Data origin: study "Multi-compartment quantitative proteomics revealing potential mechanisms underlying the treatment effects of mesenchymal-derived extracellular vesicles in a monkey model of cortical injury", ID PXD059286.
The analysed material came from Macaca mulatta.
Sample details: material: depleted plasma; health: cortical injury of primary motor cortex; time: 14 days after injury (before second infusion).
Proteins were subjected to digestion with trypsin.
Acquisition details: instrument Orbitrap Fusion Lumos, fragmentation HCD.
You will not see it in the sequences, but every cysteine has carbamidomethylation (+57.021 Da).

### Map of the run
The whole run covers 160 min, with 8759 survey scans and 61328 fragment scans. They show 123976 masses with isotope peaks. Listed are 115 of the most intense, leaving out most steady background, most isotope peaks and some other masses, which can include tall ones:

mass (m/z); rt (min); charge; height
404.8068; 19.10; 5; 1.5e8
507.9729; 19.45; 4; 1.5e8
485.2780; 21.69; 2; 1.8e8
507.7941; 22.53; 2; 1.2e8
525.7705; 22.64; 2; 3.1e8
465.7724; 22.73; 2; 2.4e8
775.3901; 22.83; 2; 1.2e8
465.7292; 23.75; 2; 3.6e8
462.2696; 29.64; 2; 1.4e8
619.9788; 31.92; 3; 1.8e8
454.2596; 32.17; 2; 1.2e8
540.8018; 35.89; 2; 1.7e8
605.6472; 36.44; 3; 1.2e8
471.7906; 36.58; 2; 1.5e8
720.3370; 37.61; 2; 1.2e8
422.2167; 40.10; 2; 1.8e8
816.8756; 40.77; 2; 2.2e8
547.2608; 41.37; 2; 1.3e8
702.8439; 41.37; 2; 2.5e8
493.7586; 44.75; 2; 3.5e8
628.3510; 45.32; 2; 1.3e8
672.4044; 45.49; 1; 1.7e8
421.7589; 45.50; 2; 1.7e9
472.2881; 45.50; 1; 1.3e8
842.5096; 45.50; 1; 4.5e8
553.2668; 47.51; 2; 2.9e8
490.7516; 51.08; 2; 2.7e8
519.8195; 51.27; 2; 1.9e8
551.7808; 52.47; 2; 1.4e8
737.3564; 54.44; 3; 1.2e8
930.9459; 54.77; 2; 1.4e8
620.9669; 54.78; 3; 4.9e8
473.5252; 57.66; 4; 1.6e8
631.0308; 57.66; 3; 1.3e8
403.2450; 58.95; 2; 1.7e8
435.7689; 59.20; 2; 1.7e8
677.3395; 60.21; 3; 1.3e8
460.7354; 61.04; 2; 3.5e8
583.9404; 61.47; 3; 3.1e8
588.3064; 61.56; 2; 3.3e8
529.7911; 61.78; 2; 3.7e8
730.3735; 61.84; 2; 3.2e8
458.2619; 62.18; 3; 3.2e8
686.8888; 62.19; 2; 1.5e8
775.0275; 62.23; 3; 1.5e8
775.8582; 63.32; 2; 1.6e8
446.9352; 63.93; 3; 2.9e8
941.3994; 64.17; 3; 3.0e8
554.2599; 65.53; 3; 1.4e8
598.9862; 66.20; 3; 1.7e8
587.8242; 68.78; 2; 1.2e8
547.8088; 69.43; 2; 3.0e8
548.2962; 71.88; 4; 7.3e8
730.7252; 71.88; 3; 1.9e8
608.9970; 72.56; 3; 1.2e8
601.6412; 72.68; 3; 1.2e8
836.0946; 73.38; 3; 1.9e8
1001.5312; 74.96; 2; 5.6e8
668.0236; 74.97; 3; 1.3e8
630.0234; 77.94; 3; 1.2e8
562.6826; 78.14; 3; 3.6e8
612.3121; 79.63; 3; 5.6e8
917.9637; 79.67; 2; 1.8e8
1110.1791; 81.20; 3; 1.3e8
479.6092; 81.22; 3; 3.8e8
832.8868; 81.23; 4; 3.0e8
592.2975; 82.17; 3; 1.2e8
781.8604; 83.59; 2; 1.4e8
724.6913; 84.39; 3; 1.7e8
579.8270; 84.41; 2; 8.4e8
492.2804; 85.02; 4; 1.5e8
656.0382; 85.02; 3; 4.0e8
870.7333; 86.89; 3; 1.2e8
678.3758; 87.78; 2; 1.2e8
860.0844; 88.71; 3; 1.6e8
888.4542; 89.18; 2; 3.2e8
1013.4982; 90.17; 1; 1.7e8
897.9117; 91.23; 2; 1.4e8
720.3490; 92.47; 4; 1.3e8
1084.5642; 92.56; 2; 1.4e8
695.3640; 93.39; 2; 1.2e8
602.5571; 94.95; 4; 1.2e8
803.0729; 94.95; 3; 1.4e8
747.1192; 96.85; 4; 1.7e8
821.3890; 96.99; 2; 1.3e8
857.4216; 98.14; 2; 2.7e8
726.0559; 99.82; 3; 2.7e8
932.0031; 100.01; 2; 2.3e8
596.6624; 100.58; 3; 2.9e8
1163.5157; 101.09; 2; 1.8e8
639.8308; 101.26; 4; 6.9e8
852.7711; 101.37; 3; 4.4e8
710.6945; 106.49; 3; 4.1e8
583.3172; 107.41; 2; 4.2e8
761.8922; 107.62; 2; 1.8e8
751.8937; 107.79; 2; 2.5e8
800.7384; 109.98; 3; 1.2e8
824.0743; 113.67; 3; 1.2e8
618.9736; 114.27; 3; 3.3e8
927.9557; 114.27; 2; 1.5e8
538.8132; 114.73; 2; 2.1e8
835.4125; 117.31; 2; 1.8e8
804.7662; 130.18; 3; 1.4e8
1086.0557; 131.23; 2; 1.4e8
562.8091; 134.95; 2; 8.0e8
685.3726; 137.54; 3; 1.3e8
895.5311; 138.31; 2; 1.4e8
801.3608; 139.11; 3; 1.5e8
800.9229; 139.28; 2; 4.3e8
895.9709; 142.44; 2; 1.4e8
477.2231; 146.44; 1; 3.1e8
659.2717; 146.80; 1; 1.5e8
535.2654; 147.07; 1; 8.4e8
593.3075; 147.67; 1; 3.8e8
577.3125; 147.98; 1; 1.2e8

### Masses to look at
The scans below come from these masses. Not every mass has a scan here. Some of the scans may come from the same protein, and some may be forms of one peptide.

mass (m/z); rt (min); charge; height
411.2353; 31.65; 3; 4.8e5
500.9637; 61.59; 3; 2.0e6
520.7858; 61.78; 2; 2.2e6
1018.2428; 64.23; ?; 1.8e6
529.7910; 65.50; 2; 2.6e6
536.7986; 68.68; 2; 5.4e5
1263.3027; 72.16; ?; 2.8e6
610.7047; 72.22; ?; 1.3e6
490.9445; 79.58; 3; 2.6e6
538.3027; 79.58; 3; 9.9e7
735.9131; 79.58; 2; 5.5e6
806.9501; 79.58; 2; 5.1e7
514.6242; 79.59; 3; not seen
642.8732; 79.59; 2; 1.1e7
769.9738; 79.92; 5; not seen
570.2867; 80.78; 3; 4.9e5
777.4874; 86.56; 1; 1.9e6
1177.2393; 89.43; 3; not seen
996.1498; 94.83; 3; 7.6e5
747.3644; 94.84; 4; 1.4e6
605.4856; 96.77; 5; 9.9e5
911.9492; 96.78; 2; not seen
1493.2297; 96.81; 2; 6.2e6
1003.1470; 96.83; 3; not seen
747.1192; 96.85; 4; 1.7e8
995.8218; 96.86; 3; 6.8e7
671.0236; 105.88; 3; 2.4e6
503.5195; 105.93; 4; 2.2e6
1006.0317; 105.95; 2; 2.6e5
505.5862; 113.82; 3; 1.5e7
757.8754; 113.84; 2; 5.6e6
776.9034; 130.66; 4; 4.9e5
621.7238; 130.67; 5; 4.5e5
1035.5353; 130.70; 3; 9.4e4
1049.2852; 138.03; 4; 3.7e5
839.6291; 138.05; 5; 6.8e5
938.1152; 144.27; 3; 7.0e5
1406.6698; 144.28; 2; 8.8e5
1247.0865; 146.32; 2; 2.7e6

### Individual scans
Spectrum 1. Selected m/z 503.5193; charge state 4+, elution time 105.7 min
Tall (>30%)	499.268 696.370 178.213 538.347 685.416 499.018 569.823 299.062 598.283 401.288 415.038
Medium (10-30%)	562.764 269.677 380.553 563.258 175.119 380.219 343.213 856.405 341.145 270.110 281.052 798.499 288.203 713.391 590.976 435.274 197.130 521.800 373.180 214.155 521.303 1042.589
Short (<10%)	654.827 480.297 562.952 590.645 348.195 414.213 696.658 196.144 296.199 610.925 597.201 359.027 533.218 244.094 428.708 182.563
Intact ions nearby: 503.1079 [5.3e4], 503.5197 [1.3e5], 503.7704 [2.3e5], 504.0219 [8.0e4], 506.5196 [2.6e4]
Shortlist: {"QLVRTDCPGDALFHLLR": "99%"}
Protein: Peptidoglycan recognition protein 2 (PGLYRP2, F6YYJ9)
Fragment annotation: 175.119 = y1, 214.155 = a2, 244.094 = int. GDA, 269.677 = y4++, 270.110 = int. PGD, 288.203 = y2, 341.145 = int. PGDA, 343.213 = y5++, 348.195 = b6-H2O++, 373.180 = int. RTD, 380.219 = y10+++, 380.553 = y10+++ M+1, 401.288 = y3, 428.708 = b7-NH3++, 435.274 = y7++, 480.297 = b4-NH3, 499.018 = prec-H2O++++, 499.268 = prec-NH3++++, 521.303 = y9++, 521.800 = y9++ M+1, 533.218 = int. RTDC, 538.347 = y4, 562.764 = b10-H2O++, 563.258 = b10-NH3++, 569.823 = y10++, 590.645 = y15+++, 590.976 = y15+++ M+1, 598.283 = b11-H2O++, 654.827 = b12-H2O++, 685.416 = y5, 696.370 = b6-NH3, 713.391 = b6, 798.499 = y6, 856.405 = b7-NH3

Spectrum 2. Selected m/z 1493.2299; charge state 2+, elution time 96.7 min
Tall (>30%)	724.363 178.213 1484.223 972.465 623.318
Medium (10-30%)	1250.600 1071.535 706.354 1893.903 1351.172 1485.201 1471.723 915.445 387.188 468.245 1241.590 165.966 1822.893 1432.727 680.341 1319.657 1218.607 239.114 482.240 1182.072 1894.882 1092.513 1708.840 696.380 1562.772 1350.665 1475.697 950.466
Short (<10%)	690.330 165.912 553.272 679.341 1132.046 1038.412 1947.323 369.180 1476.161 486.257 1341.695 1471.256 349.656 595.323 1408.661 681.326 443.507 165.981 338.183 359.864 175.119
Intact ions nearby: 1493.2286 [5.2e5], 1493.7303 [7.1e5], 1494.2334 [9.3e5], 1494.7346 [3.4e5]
Shortlist: {"AVDTVHTPEAAANFELTFVGPQHAGSYR": "99%"}
Protein: Alpha-1-B glycoprotein (A1BG, F7FJQ0)
Fragment annotation: 175.119 = y1, 239.114 = int. HT, 338.183 = y2, 369.180 = b4-H2O, 387.188 = b4, 468.245 = b5-H2O, 482.240 = y4, 486.257 = b5, 553.272 = y5, 595.323 = a6, 623.318 = b6, 690.330 = y6, 706.354 = b7-H2O, 724.363 = b7, 915.445 = y8, 950.466 = b9, 972.465 = y9, 1071.535 = y10, 1092.513 = b11, 1182.072 = y22++, 1218.607 = y11, 1241.590 = y23-H2O++, 1250.600 = y23++, 1319.657 = y12, 1350.665 = y25++, 1351.172 = y25++ M+1, 1432.727 = y13, 1484.223 = prec-H2O++, 1708.840 = y15, 1822.893 = y16, 1893.903 = y17

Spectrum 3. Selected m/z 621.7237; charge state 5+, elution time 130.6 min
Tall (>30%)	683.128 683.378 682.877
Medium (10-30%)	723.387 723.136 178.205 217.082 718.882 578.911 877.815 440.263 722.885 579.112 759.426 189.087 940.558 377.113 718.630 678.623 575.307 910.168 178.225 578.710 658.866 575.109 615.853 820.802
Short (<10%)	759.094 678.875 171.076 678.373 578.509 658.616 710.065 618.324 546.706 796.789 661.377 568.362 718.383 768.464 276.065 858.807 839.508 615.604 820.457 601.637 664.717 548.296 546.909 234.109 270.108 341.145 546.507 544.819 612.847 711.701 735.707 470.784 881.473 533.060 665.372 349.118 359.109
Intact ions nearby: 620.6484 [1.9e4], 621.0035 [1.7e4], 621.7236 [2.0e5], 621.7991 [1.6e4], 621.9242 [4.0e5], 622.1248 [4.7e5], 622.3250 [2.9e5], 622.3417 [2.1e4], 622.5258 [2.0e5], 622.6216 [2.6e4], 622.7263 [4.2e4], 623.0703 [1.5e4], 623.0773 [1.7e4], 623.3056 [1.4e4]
Shortlist: {"TDCPGDALFHLLRTWPHFTATVKPRPA": "99%"}
Protein: Peptidoglycan recognition protein 2 (PGLYRP2, F6YYJ9)
Fragment annotation: 189.087 = a2, 217.082 = b2, 270.108 = int. PGD, 341.145 = int. PGDA, 349.118 = a3, 359.109 = b3-H2O, 377.113 = b3, 440.263 = y4, 470.784 = y9++, 546.507 = y24^5, 546.706 = y24^5 M+1, 546.909 = y24^5 M+2, 568.362 = y5, 578.509 = y25^5, 578.710 = y25^5 M+1, 578.911 = y25^5 M+2, 579.112 = y25^5 M+3, 612.847 = y11++, 618.324 = prec-NH3^5, 661.377 = y12++, 710.065 = y18+++, 759.094 = y19+++, 759.426 = y19+++ M+1, 768.464 = y7, 796.789 = y20+++, 820.457 = y21+++, 839.508 = y8, 858.807 = y22+++, 877.815 = y23+++, 910.168 = y24+++, 940.558 = y9

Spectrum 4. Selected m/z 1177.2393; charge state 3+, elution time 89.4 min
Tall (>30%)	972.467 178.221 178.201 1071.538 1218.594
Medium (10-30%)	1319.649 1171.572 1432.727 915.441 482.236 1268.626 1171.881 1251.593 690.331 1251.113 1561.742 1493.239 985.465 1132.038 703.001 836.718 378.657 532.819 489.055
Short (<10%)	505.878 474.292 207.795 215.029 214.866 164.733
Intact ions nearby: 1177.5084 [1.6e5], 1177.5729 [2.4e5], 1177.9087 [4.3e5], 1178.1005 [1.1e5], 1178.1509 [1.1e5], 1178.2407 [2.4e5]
Relative to scan 2, this peptide measures about 544.25 Da heavier. Recurring here: scan 2's y4, y6, y8, y9, y10, y11, y12 and y13. Shifted by that mass: that scan's b7 to 1268.626 (b12 here).
Shortlist: {"EGETKAVDTVHTPEAAANFELTFVGPQHAGSYR": "90%"}
Protein: Alpha-1-B glycoprotein (A1BG, F7FJQ0)
Fragment annotation: 482.236 = y4, 690.331 = y6, 915.441 = y8, 972.467 = y9, 1071.538 = y10, 1171.572 = prec-NH3+++, 1218.594 = y11, 1251.593 = b12-NH3, 1268.626 = b12, 1319.649 = y12, 1432.727 = y13, 1493.239 = y28++

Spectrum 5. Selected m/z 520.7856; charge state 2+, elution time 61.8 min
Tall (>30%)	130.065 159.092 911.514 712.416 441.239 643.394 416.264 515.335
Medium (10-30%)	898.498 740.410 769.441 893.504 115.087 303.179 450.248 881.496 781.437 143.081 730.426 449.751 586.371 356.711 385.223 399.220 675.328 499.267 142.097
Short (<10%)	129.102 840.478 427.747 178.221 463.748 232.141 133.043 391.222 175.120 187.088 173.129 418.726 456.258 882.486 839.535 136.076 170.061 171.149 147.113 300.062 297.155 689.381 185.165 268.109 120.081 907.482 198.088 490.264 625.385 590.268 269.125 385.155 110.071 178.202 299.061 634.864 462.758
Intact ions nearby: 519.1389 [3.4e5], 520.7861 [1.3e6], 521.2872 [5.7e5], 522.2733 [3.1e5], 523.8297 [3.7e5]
Shortlist: {"AAWS(-h2o)GAVLAGR": "90%"}
Protein: Alpha-1-B glycoprotein (A1BG, F7FJQ0)
Fragment annotation: 115.087 = a2, 143.081 = b2, 159.092 = immonium W, 175.120 = y1, 198.088 = int. S(-h2o)GA, 232.141 = y2, 297.155 = int. S(-h2o)GAV, 303.179 = y3, 356.711 = y8++, 416.264 = y4, 441.239 = y9-NH3++, 449.751 = y9++, 515.335 = y5, 586.371 = y6, 643.394 = y7, 712.416 = y8, 898.498 = y9

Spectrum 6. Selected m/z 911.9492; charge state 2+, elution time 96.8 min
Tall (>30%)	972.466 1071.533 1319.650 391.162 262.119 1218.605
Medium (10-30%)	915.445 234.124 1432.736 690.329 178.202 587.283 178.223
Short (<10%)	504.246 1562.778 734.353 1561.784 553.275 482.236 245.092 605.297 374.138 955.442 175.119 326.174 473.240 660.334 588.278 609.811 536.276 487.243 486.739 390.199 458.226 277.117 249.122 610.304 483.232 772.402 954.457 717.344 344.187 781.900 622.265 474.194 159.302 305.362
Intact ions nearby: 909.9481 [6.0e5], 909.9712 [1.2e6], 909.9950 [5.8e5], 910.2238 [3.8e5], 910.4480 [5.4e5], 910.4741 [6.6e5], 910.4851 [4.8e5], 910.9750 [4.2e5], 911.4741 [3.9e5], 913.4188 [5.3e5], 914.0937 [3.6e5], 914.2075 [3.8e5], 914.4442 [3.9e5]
Compared with scan 2, this peptide measures about 1162.56 Da lighter. The peaks in common include scan 2's y5, y6, y8, y9, y10, y11, y12 and y13.
Shortlist: {"NFELTFVGPQHAGSYR": "99%"}
Protein: Alpha-1-B glycoprotein (A1BG, F7FJQ0)
Fragment annotation: 175.119 = y1, 234.124 = a2, 245.092 = b2-NH3, 249.122 = int. TF, 262.119 = b2, 277.117 = int. FE, 374.138 = b3-NH3, 391.162 = b3, 458.226 = y8++, 482.236 = y4, 486.739 = y9++, 487.243 = y9++ M+1, 504.246 = b4, 536.276 = y10++, 553.275 = y5, 587.283 = b5-H2O, 605.297 = b5, 609.811 = y11++, 660.334 = y12++, 690.329 = y6, 734.353 = b6-H2O, 915.445 = y8, 954.457 = y9-H2O, 955.442 = y9-NH3, 972.466 = y9, 1071.533 = y10, 1218.605 = y11, 1319.650 = y12, 1432.736 = y13, 1561.784 = y14, 1562.778 = y14 M+1

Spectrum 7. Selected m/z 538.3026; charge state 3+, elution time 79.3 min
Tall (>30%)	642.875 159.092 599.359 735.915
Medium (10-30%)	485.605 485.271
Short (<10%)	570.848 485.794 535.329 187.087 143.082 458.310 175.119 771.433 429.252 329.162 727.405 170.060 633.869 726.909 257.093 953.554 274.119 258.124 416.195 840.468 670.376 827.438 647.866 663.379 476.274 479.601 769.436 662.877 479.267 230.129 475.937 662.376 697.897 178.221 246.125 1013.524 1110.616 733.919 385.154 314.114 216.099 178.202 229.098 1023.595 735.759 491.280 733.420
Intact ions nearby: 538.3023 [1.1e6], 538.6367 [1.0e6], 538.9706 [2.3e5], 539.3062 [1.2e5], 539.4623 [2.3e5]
Against scan 5, the neutral mass is about 572.33 Da heavier. Shared peaks include that scan's b2 and y1. Moved by the same mass, divided by the ion's charge: scan 5's y8++ to 642.875 (y13++ here), y9++ to 735.915 (y14++ here).
Shortlist: {"AAWSGAVLAGRDAVLR": "99%"}
Protein: Alpha-1-B glycoprotein (A1BG, F7FJQ0)
Fragment annotation: 143.082 = b2, 159.092 = immonium W, 175.119 = y1, 216.099 = int. SGA, 230.129 = int. AW-CO, 246.125 = int. WS-CO, 258.124 = int. AW, 274.119 = int. WS, 329.162 = b3, 416.195 = b4, 429.252 = y8++, 458.310 = y4, 485.794 = y9++, 535.329 = y10++, 570.848 = y11++, 599.359 = y12++, 633.869 = y13-H2O++, 642.875 = y13++, 726.909 = y14-H2O++, 727.405 = y14-NH3++, 735.915 = y14++, 769.436 = y7-NH3, 771.433 = y15++, 827.438 = b9, 840.468 = y8-NH3, 953.554 = y9-NH3

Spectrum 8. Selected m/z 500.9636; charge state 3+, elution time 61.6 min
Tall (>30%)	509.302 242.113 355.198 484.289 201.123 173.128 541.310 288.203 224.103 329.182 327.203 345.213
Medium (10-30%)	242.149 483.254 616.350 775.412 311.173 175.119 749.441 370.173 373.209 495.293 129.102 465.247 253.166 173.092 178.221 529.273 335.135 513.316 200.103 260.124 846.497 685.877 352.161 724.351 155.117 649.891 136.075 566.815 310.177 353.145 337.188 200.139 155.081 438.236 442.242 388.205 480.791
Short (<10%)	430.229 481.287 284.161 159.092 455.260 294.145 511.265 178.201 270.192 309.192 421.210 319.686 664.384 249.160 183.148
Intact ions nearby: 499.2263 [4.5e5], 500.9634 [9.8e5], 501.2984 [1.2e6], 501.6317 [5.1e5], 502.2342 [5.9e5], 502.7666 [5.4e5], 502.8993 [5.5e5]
Shortlist: {"LRVDGPPPRPQLR": "99%"}
Protein: Alpha-1-B glycoprotein (A1BG, F7FJQ0)
Fragment annotation: 175.119 = y1, 253.166 = b2-NH3, 270.192 = b2, 288.203 = y2, 311.173 = b6-NH3++, 319.686 = b6++, 480.791 = y8++, 484.289 = b4, 495.293 = prec-NH3+++, 509.302 = y9++, 513.316 = y4, 541.310 = b5, 566.815 = y10++, 616.350 = y11++, 749.441 = y6-NH3, 846.497 = y7-NH3

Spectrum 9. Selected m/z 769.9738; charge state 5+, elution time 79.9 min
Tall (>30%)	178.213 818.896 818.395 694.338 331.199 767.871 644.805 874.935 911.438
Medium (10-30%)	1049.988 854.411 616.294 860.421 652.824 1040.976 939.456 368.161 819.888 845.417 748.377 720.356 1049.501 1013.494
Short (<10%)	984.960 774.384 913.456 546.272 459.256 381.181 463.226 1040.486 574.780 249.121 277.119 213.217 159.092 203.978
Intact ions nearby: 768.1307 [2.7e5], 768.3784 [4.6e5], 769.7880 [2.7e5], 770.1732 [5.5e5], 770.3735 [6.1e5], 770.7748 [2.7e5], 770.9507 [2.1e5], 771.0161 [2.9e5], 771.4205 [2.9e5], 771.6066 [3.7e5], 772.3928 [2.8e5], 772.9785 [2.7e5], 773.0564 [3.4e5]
Shortlist: {"EGETKAVDTVHTPEAAANFELTFVGPQHAGSYRCR": "90%"}
Protein: Alpha-1-B glycoprotein (A1BG, F7FJQ0)
Fragment annotation: 249.121 = int. TF, 277.119 = int. FE, 463.226 = y12+++, 546.272 = b16+++, 616.294 = b6, 644.805 = y11++, 694.338 = y12++, 767.871 = y13++, 774.384 = b15-H2O++, 818.395 = y14++, 818.896 = b16++, 845.417 = b17-H2O++, 854.411 = b17++, 874.935 = y15++, 911.438 = b18++, 939.456 = y16++, 984.960 = b19++, 1013.494 = b10-NH3, 1040.486 = b20-H2O++, 1040.976 = b20-NH3++, 1049.501 = b20++

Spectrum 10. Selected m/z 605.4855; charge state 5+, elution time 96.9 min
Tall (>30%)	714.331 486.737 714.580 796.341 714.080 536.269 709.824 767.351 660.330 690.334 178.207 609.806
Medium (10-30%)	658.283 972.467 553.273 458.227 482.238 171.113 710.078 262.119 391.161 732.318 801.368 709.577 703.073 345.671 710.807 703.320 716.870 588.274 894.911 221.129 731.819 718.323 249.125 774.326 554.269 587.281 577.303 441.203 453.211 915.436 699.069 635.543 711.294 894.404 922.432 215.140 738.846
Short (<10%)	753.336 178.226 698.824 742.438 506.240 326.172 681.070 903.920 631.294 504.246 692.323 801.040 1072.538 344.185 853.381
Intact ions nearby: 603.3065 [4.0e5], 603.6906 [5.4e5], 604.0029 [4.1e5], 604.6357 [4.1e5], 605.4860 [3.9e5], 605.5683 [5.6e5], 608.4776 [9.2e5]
Against scan 2, the neutral mass is about 37.95 Da heavier. The peaks in common include scan 2's y4, y5, y6, y8 and y9.
Shortlist: {"AVDTVHTPEAAANFELTFVGPQHAGSYR, carrying a calcium ion in place of two protons (+37.947 Da) at an undetermined site": "90%"}
Protein: Alpha-1-B glycoprotein (A1BG, F7FJQ0)
Fragment annotation: 171.113 = b2, 215.140 = int. LT, 221.129 = int. TF-CO, 249.125 = int. TF, 262.119 = int. NF, 326.172 = int. ELT-H2O, 344.185 = int. ELT, 345.671 = y6++, 391.161 = int. NFE, 453.211 = int. DTVH, 458.227 = y8++, 482.238 = y4, 486.737 = y9++, 504.246 = int. NFEL, 536.269 = y10++, 553.273 = y5, 609.806 = y11++, 658.283 = b13++, 660.330 = y12++, 690.334 = y6, 716.870 = y13++, 731.819 = b14++, 732.318 = b14++ M+1, 767.351 = y21+++, 796.341 = b15++, 801.040 = y22+++, 801.368 = y7-NH3, 894.404 = b17-H2O++, 894.911 = b17-H2O++ M+1, 915.436 = y8, 972.467 = y9

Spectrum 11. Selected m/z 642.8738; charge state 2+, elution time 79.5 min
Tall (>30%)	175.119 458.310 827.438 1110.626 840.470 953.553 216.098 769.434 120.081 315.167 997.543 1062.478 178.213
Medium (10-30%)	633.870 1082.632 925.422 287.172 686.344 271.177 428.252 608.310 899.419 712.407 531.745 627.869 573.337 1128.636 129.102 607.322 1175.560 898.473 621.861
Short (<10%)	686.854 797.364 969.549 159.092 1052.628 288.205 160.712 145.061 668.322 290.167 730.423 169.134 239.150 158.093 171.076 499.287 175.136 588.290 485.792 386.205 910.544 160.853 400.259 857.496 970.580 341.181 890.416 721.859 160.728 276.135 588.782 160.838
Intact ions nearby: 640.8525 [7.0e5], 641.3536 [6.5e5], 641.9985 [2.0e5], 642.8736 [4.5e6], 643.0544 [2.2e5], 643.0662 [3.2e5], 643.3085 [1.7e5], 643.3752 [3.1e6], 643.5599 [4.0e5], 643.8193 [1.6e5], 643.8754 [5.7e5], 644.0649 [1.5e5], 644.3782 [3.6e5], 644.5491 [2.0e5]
Compared with scan 7, the neutral mass is about 328.15 Da lighter. The two peak together, so the shorter may have broken off the longer in the ion source. Recurring here: that scan's y1, y4 and y9++. Moved by the same mass: that scan's b9 to 499.287 (b6 here).
Shortlist: {"SGAVLAGRDAVLR": "99%"}
Protein: Alpha-1-B glycoprotein (A1BG, F7FJQ0)
Fragment annotation: 145.061 = b2, 158.093 = y1-NH3, 175.119 = y1, 216.098 = b3, 271.177 = y2-NH3, 287.172 = a4, 288.205 = y2, 315.167 = b4, 400.259 = a5, 428.252 = b5, 458.310 = y4, 485.792 = y9++, 499.287 = b6, 573.337 = y5, 633.870 = prec-H2O++, 712.407 = b8, 769.434 = y7-NH3, 827.438 = b9, 840.470 = y8-NH3, 857.496 = y8, 898.473 = b10, 953.553 = y9-NH3, 969.549 = a11, 970.580 = y9, 997.543 = b11, 1052.628 = y10-NH3, 1082.632 = a12, 1110.626 = b12

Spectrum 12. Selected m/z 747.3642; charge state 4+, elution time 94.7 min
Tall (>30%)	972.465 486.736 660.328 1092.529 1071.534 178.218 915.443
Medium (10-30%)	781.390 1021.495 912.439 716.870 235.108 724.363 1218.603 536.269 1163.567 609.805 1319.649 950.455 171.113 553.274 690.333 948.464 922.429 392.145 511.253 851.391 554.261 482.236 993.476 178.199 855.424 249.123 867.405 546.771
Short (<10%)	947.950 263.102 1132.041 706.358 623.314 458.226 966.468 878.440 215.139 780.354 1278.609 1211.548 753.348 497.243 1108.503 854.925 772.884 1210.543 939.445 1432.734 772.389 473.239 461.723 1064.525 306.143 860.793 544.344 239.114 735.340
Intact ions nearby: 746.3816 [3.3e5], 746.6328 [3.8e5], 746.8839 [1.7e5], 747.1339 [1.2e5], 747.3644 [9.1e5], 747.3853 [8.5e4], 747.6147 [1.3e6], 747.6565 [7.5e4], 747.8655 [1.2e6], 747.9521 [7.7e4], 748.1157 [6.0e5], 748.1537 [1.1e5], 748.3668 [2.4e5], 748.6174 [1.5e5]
Relative to scan 2, this peptide measures about 0.98 Da heavier. The peaks in common include that scan's y5, y6, y8, y9, y10, y11, y12 and y13.
Shortlist: {"AVDTVHTPEAAAN(deam)FELTFVGPQHAGSYR": "98%"}
Protein: Alpha-1-B glycoprotein (A1BG, F7FJQ0)
Fragment annotation: 171.113 = b2, 215.139 = int. LT, 235.108 = int. N(deam)F-CO, 239.114 = int. HT, 249.123 = int. TF, 263.102 = int. N(deam)F, 392.145 = int. N(deam)FE, 458.226 = y8++, 482.236 = y4, 486.736 = y9++, 511.253 = b10++, 536.269 = y10++, 546.771 = b11++, 553.274 = y5, 609.805 = y11++, 623.314 = b6, 660.328 = y12++, 690.333 = y6, 706.358 = b7-H2O, 716.870 = y13++, 724.363 = b7, 772.389 = y14-H2O++, 772.884 = y14-NH3++, 781.390 = y14++, 854.925 = y15++, 855.424 = y15++ M+1, 912.439 = y16++, 915.443 = y8, 939.445 = y26+++, 947.950 = y17++, 950.455 = b9, 972.465 = y9, 1021.495 = b10, 1071.534 = y10, 1092.529 = b11, 1132.041 = y21++, 1163.567 = b12, 1218.603 = y11, 1319.649 = y12, 1432.734 = y13

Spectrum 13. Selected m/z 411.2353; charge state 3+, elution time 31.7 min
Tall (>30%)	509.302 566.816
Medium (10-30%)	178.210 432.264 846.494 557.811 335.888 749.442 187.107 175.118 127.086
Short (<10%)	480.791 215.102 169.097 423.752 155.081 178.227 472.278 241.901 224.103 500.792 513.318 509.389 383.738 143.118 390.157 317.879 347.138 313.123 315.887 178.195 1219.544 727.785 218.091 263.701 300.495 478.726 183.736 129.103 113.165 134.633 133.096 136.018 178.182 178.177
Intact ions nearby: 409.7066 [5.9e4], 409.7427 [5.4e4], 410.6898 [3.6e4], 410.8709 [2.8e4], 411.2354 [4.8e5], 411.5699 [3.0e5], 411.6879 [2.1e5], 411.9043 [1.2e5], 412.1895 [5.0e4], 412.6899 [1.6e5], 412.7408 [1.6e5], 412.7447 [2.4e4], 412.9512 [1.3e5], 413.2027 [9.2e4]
Relative to scan 8, this peptide measures about 269.18 Da lighter. Recurring here: that scan's y1, y4, y8++, y9++ and y10++. Moved by the same mass: scan 8's b4 to 215.102 (b2 here).
Shortlist: {"VDGPPPRPQLR": "99%"}
Protein: Alpha-1-B glycoprotein (A1BG, F7FJQ0)
Fragment annotation: 127.086 = int. GP-CO, 155.081 = int. GP, 175.118 = y1, 187.107 = a2, 215.102 = b2, 383.738 = y6++, 423.752 = y7-NH3++, 432.264 = y7++, 472.278 = y8-NH3++, 480.791 = y8++, 500.792 = y9-NH3++, 509.302 = y9++, 513.318 = y4, 557.811 = y10-H2O++, 566.816 = y10++, 749.442 = y6-NH3, 846.494 = y7-NH3

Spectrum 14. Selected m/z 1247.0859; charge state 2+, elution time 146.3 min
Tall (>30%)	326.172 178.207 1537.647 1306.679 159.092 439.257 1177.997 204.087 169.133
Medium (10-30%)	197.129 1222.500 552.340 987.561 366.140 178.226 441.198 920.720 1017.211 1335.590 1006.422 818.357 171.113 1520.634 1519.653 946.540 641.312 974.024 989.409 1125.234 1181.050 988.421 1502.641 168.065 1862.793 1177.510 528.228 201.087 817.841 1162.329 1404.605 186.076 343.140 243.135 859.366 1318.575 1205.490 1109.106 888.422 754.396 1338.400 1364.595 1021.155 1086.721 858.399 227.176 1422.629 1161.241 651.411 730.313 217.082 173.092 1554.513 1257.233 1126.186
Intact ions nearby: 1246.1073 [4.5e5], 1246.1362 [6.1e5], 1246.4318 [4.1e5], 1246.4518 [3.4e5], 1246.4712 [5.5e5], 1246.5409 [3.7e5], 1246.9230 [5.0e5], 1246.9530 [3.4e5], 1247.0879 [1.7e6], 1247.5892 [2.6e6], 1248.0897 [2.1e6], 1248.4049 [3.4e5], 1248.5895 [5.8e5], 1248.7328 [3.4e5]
Shortlist: {"SSWGPNTFESELSDPVELLVAES": "90%"}
Protein: Alpha-1-B glycoprotein (A1BG, F7FJQ0)
Fragment annotation: 159.092 = immonium W, 217.082 = y2-H2O, 326.172 = int. PVE, 343.140 = b3-H2O, 439.257 = int. PVEL, 441.198 = int. DPVE, 552.340 = int. PVELL, 651.411 = int. PVELLV, 730.313 = b7, 859.366 = b8-H2O, 988.421 = b9-H2O, 989.409 = b9-NH3, 1006.422 = b9, 1205.490 = b11-NH3, 1222.500 = b11, 1318.575 = b12-NH3, 1335.590 = b12, 1404.605 = b13-H2O, 1422.629 = b13, 1519.653 = b14-H2O, 1520.634 = b14-NH3, 1537.647 = b14, 1862.793 = b17

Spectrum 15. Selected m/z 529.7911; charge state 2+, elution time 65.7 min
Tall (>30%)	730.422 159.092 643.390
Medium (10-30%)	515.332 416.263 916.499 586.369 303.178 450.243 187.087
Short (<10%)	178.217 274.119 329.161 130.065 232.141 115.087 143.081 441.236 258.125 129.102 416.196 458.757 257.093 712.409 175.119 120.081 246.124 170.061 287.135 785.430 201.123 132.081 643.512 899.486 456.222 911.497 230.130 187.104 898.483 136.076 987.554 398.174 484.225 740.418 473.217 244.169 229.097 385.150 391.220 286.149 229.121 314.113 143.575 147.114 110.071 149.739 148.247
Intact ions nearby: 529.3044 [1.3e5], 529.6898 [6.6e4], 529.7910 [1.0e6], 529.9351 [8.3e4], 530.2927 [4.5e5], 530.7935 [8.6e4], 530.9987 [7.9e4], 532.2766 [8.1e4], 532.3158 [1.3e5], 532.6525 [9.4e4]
Compared with scan 5, this peptide measures about 18.01 Da heavier. Recurring here: that scan's b2, y1, y2, y3, y4, y5, y6 and y7. Shifted by that mass, divided by the ion's charge: scan 5's y8 to 730.422, y9 to 916.499, y9++ to 458.757.
Shortlist: {"AAWSGAVLAGR": "99%"}
Protein: Alpha-1-B glycoprotein (A1BG, F7FJQ0)
Fragment annotation: 115.087 = a2, 143.081 = b2, 159.092 = immonium W, 175.119 = y1, 230.130 = int. AW-CO, 232.141 = y2, 246.124 = int. WS-CO, 258.125 = int. AW, 274.119 = int. WS, 286.149 = y3-NH3, 303.178 = y3, 329.161 = b3, 416.196 = b4, 416.263 = y4, 450.243 = y9-NH3++, 458.757 = y9++, 473.217 = b5, 515.332 = y5, 586.369 = y6, 643.390 = y7, 712.409 = y8-H2O, 730.422 = y8, 898.483 = y9-H2O, 916.499 = y9

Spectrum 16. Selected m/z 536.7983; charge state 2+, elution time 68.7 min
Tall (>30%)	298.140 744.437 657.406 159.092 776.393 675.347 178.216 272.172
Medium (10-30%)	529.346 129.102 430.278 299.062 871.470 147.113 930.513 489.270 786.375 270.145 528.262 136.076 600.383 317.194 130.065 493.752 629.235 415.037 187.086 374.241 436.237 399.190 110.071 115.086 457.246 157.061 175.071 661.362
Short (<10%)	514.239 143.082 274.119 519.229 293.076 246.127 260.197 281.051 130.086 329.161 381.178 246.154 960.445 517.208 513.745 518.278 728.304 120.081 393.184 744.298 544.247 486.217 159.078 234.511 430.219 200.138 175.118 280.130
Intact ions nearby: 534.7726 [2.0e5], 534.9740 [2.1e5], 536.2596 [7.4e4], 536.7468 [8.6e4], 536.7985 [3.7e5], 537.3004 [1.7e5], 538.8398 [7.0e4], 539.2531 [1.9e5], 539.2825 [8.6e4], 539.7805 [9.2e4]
Compared with scan 15, this peptide measures about 14.01 Da heavier. Recurring here: that scan's b2 and b3. Shifted by that mass: that scan's y2 to 246.154, y3 to 317.194, y4 to 430.278, y5 to 529.346, y6 to 600.383.
Shortlist: {"AAWSGAVLAGR(me)": "70%", "other": "30%"}
Protein: Alpha-1-B glycoprotein (A1BG, F7FJQ0), if the peptide is right
Fragment annotation: 115.086 = a2, 143.082 = b2, 159.092 = immonium W, 246.154 = y2, 317.194 = y3, 329.161 = b3, 430.278 = y4, 457.246 = y9-NH3++, 529.346 = y5, 544.247 = b6, 600.383 = y6, 657.406 = y7, 744.437 = y8, 930.513 = y9

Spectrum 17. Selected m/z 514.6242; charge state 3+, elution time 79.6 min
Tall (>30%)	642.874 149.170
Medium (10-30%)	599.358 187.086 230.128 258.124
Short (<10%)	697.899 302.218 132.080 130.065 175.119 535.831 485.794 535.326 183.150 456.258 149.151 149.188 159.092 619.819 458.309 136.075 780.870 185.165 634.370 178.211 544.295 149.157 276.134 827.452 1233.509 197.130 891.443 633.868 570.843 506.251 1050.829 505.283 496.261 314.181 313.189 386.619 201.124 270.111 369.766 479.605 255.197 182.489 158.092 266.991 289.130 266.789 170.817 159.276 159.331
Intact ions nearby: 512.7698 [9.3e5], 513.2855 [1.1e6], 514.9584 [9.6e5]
Against scan 7, this peptide measures about 71.04 Da lighter. The peaks in common include scan 7's y1, y4, y9++, y10++, y11++, y12++ and y13++. Moved by the same mass: that scan's b3 to 258.124 (b2 here).
Shortlist: {"AWSGAVLAGRDAVLR": "99%"}
Protein: Alpha-1-B glycoprotein (A1BG, F7FJQ0)
Fragment annotation: 158.092 = y1-NH3, 159.092 = immonium W, 175.119 = y1, 230.128 = a2, 258.124 = b2, 458.309 = y4, 485.794 = y9++, 535.326 = y10++, 535.831 = y10++ M+1, 570.843 = y11++, 599.358 = y12++, 633.868 = y13-H2O++, 634.370 = y13-H2O++ M+1, 642.874 = y13++

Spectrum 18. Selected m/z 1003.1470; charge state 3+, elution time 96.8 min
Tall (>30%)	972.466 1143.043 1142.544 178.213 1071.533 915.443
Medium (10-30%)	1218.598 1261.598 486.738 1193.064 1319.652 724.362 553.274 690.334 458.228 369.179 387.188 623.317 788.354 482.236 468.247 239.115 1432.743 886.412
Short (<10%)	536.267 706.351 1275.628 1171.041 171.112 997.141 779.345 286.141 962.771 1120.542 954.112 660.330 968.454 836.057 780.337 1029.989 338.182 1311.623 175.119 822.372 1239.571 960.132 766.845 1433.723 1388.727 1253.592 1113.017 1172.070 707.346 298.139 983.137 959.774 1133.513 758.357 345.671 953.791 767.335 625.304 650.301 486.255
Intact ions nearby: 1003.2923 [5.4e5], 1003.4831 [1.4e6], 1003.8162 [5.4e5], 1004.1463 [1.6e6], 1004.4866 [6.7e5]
Against scan 2, the neutral mass is about 21.97 Da heavier. Shared peaks include scan 2's y5, y6, y8, y9, y10, y11, y12 and y13. Shifted by that mass, divided by the ion's charge: that scan's y22++ to 1193.064, y23++ to 1261.598.
Shortlist: {"AVDTVHTPEAAANFELTFVGPQHAGSYR + a sodium ion in place of a proton (+21.982 Da) (site open)": "90%"}
Protein: Alpha-1-B glycoprotein (A1BG, F7FJQ0)
Fragment annotation: 171.112 = b2, 175.119 = y1, 239.115 = int. HT, 286.141 = b3, 338.182 = y2, 345.671 = y6++, 369.179 = b4-H2O, 387.188 = b4, 458.228 = y8++, 468.247 = b5-H2O, 482.236 = y4, 486.255 = b5, 486.738 = y9++, 536.267 = y10++, 553.274 = y5, 623.317 = b6, 650.301 = b13++, 660.330 = y12++, 690.334 = y6, 706.351 = b7-H2O, 724.362 = b7, 779.345 = b15-H2O++, 788.354 = b15++, 886.412 = b17-H2O++, 915.443 = y8, 972.466 = y9, 997.141 = prec-H2O+++, 1071.533 = y10, 1142.544 = y21++, 1143.043 = y21++ M+1, 1193.064 = y22++, 1218.598 = y11, 1261.598 = y23++, 1319.652 = y12, 1432.743 = y13

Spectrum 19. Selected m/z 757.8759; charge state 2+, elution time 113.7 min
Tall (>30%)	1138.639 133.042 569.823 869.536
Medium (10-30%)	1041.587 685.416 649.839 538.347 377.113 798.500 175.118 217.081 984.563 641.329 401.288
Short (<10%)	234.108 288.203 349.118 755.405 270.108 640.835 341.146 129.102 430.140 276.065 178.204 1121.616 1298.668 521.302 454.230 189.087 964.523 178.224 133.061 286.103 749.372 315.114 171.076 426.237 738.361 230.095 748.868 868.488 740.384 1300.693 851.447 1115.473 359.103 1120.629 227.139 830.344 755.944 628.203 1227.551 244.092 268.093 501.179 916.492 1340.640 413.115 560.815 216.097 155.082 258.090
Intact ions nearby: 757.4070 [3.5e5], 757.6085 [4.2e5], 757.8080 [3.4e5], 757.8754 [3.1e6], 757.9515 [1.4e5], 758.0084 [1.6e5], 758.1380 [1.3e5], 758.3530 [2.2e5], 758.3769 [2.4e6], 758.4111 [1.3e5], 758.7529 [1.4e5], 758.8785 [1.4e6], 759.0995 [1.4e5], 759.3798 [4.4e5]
Compared with scan 1, the neutral mass is about 496.31 Da lighter. Recurring here: scan 1's y1, y2, y3, y4, y5, y6, y9++ and y10++. Moved by the same mass: scan 1's b6 to 217.081 (b2 here).
Shortlist: {"TDCPGDALFHLLR": "99%"}
Protein: Peptidoglycan recognition protein 2 (PGLYRP2, F6YYJ9)
Fragment annotation: 133.042 = immonium C(cam), 155.082 = int. PG, 175.118 = y1, 189.087 = a2, 217.081 = b2, 230.095 = int. CP-CO, 244.092 = int. GDA, 258.090 = int. CP, 270.108 = int. PGD, 276.065 = int. DC, 288.203 = y2, 315.114 = int. CPG, 341.146 = int. PGDA, 349.118 = a3, 359.103 = b3-H2O, 377.113 = b3, 401.288 = y3, 430.140 = int. DCPG, 454.230 = int. PGDAL, 521.302 = y9++, 538.347 = y4, 560.815 = y10-H2O++, 569.823 = y10++, 628.203 = b6-H2O, 640.835 = y11-H2O++, 641.329 = y11-NH3++, 649.839 = y11++, 685.416 = y5, 748.868 = prec-H2O++, 749.372 = prec-H2O++ M+1, 798.500 = y6, 830.344 = b8, 869.536 = y7, 984.563 = y8, 1041.587 = y9, 1120.629 = y10-H2O, 1121.616 = y10-NH3, 1138.639 = y10, 1227.551 = b11, 1298.668 = y11, 1340.640 = b12

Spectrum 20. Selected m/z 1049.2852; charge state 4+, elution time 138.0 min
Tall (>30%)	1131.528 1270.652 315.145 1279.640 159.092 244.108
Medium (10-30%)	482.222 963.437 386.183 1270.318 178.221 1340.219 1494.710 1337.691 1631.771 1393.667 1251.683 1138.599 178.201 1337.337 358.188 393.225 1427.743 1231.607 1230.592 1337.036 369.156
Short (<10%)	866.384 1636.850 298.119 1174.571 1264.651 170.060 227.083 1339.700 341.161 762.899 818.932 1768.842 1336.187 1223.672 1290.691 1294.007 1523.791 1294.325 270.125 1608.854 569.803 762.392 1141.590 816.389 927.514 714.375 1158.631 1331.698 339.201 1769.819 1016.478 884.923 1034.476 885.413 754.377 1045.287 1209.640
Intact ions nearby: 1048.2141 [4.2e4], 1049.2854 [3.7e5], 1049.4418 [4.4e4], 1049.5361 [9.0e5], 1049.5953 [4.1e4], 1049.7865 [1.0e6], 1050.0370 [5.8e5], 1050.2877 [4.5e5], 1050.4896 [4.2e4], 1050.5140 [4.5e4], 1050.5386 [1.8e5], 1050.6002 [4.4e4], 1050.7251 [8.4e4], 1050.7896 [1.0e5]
Shortlist: {"WGAAPYQGRPTPLQLPLGFLYVHHTYVPAPPCTDFAR": "90%"}
Protein: Peptidoglycan recognition protein 2 (PGLYRP2, F6YYJ9)
Fragment annotation: 159.092 = immonium W, 244.108 = b2, 315.145 = b3, 339.201 = int. PLQ, 358.188 = a4, 386.183 = b4, 393.225 = y3, 482.222 = y8++, 762.392 = b14++, 762.899 = b14++ M+1, 816.389 = y14++, 818.932 = b15++, 866.384 = y7, 884.923 = y15++, 963.437 = y8, 1016.478 = y9-H2O, 1034.476 = y9, 1131.528 = y10, 1174.571 = y20++, 1230.592 = y11, 1270.318 = y33+++, 1270.652 = y33+++ M+1, 1279.640 = y22++, 1294.007 = y34+++, 1336.187 = y23++, 1393.667 = y12, 1494.710 = y13, 1523.791 = b14, 1631.771 = y14, 1636.850 = b15, 1768.842 = y15

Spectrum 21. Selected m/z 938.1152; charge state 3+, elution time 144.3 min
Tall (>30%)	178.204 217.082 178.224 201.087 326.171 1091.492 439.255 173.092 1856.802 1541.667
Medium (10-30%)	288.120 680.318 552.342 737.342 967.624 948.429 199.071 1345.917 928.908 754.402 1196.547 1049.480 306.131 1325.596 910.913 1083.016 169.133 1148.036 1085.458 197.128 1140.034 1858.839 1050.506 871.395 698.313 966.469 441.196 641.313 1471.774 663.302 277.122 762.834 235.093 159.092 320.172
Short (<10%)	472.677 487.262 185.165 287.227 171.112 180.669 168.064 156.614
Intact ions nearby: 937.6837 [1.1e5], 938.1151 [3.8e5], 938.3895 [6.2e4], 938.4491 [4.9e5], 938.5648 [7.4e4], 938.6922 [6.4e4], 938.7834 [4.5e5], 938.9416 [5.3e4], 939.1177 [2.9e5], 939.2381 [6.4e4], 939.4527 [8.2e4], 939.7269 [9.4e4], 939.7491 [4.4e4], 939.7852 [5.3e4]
Relative to scan 14, this peptide measures about 319.17 Da heavier. Moved by the same mass: that scan's b7 to 1049.480 (b9 here), b9 to 1325.596 (b11 here), b11 to 1541.667 (b13 here), b14 to 1856.802 (b16 here).
Shortlist: {"YRSSWGPNTFESELSDPVELLVAES": "99%"}
Protein: Alpha-1-B glycoprotein (A1BG, F7FJQ0)
Fragment annotation: 159.092 = immonium W, 217.082 = y2-H2O, 235.093 = y2, 288.120 = y3-H2O, 306.131 = y3, 320.172 = b2, 326.171 = int. PVE, 439.255 = int. PVEL, 441.196 = int. DPVE, 552.342 = int. PVELL, 663.302 = b11++, 680.318 = b5, 737.342 = b6, 762.834 = b13-NH3++, 871.395 = b15++, 928.908 = b16++, 948.429 = b8, 1049.480 = b9, 1091.492 = b19++, 1148.036 = b20++, 1196.547 = b10, 1325.596 = b11, 1541.667 = b13, 1856.802 = b16

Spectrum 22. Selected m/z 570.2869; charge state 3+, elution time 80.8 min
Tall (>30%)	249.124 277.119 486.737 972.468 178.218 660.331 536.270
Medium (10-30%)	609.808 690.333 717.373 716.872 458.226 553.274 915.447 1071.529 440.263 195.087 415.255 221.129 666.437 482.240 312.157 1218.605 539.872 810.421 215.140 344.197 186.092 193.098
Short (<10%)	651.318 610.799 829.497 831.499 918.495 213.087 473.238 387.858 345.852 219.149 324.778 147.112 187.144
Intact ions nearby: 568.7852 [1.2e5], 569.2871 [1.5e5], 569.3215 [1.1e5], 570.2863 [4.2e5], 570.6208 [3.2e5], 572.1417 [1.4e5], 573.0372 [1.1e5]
Compared with scan 6, the neutral mass is about 114.04 Da lighter. Recurring here: scan 6's y8++, y9, y9++, y10, y10++, y11, y11++ and y12++. Shifted by that mass: that scan's b3 to 277.119 (b2 here).
Shortlist: {"FELTFVGPQHAGSYR": "99%"}
Protein: Alpha-1-B glycoprotein (A1BG, F7FJQ0)
Fragment annotation: 187.144 = int. LT-CO, 215.140 = int. LT, 249.124 = a2, 277.119 = b2, 458.226 = y8++, 473.238 = b4-H2O, 482.240 = y4, 486.737 = y9++, 536.270 = y10++, 553.274 = y5, 609.808 = y11++, 660.331 = y12++, 690.333 = y6, 716.872 = y13++, 717.373 = y13++ M+1, 915.447 = y8, 972.468 = y9, 1071.529 = y10, 1218.605 = y11

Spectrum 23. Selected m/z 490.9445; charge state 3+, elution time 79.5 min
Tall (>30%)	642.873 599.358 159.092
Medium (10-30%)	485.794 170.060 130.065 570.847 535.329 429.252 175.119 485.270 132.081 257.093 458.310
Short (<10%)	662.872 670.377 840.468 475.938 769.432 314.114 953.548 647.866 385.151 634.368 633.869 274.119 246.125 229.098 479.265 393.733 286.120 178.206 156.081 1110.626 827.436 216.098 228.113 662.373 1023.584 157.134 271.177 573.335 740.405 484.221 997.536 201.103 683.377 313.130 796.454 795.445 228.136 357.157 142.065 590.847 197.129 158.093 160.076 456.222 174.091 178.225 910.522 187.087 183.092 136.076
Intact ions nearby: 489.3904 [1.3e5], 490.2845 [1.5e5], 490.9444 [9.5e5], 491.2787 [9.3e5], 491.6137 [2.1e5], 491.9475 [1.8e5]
Compared with scan 17, the neutral mass is about 71.04 Da lighter. The peaks in common include scan 17's y1, y4, y9++, y10++, y11++, y12++ and y13++.
Shortlist: {"WSGAVLAGRDAVLR": "99%"}
Protein: Alpha-1-B glycoprotein (A1BG, F7FJQ0)
Fragment annotation: 158.093 = y1-NH3, 159.092 = immonium W, 175.119 = y1, 216.098 = int. SGA, 228.136 = int. GAV, 246.125 = a2, 271.177 = y2-NH3, 274.119 = b2, 313.130 = b3-H2O, 393.733 = y7++, 429.252 = y8++, 458.310 = y4, 485.270 = prec-NH3+++, 485.794 = y9++, 535.329 = y10++, 570.847 = y11++, 573.335 = y5, 590.847 = y12-NH3++, 599.358 = y12++, 633.869 = y13-H2O++, 634.368 = y13-H2O++ M+1, 642.873 = y13++, 769.432 = y7-NH3, 840.468 = y8-NH3, 953.548 = y9-NH3

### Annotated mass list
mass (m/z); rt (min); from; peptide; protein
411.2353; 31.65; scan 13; VDGPPPRPQLR; A1BG
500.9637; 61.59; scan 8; LRVDGPPPRPQLR; A1BG
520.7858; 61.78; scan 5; AAWS(-h2o)GAVLAGR; A1BG
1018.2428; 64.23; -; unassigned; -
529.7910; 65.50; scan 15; AAWSGAVLAGR; A1BG
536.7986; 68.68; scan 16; AAWSGAVLAGR(me) (uncertain); A1BG, if the peptide is right
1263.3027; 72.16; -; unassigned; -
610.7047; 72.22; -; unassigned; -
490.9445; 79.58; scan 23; WSGAVLAGRDAVLR; A1BG
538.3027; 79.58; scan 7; AAWSGAVLAGRDAVLR; A1BG
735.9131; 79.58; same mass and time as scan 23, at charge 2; WSGAVLAGRDAVLR; A1BG
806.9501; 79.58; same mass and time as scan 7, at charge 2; AAWSGAVLAGRDAVLR; A1BG
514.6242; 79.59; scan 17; AWSGAVLAGRDAVLR; A1BG
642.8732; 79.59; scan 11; SGAVLAGRDAVLR; A1BG
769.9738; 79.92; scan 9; EGETKAVDTVHTPEAAANFELTFVGPQHAGSYRCR; A1BG
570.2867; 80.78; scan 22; FELTFVGPQHAGSYR; A1BG
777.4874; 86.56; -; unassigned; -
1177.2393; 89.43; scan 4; EGETKAVDTVHTPEAAANFELTFVGPQHAGSYR; A1BG
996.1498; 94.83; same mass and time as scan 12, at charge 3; AVDTVHTPEAAAN(deam)FELTFVGPQHAGSYR; A1BG
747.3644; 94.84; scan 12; AVDTVHTPEAAAN(deam)FELTFVGPQHAGSYR; A1BG
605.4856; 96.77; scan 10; AVDTVHTPEAAANFELTFVGPQHAGSYR + a calcium ion in place of two protons (+37.947 Da) (site open); A1BG
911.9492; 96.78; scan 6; NFELTFVGPQHAGSYR; A1BG
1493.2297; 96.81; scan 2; AVDTVHTPEAAANFELTFVGPQHAGSYR; A1BG
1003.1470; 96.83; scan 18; AVDTVHTPEAAANFELTFVGPQHAGSYR + a sodium ion in place of a proton (+21.982 Da) (site open); A1BG
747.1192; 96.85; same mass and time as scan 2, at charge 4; AVDTVHTPEAAANFELTFVGPQHAGSYR; A1BG
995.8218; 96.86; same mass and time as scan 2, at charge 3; AVDTVHTPEAAANFELTFVGPQHAGSYR; A1BG
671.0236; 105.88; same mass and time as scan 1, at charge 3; QLVRTDCPGDALFHLLR; PGLYRP2
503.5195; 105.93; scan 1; QLVRTDCPGDALFHLLR; PGLYRP2
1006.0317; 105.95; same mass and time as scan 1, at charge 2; QLVRTDCPGDALFHLLR; PGLYRP2
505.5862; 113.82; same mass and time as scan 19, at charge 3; TDCPGDALFHLLR; PGLYRP2
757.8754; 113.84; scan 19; TDCPGDALFHLLR; PGLYRP2
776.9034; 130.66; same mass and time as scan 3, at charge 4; TDCPGDALFHLLRTWPHFTATVKPRPA; PGLYRP2
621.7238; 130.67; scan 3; TDCPGDALFHLLRTWPHFTATVKPRPA; PGLYRP2
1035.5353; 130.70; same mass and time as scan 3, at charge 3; TDCPGDALFHLLRTWPHFTATVKPRPA; PGLYRP2
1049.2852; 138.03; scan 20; WGAAPYQGRPTPLQLPLGFLYVHHTYVPAPPCTDFAR; PGLYRP2
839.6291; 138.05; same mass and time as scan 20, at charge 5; WGAAPYQGRPTPLQLPLGFLYVHHTYVPAPPCTDFAR; PGLYRP2
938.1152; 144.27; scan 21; YRSSWGPNTFESELSDPVELLVAES; A1BG
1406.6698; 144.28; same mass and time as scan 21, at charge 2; YRSSWGPNTFESELSDPVELLVAES; A1BG
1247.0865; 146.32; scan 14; SSWGPNTFESELSDPVELLVAES; A1BG

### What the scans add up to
- Scans 1, 3, 19 and 20: 4 peptides of Peptidoglycan recognition protein 2 (PGLYRP2, F6YYJ9). These scans cover residues 388-424 and 524-554 of its 576 residues.
- Scans 2, 4, 5, 6, 7, 8, 9, 10, 11, 12, 13, 14, 15, 17, 18, 21, 22 and 23: 14 peptides of Alpha-1-B glycoprotein (A1BG, F7FJQ0). These scans cover residues 447-475 and 490-549 of its 549 residues. Scan 16 may belong here too.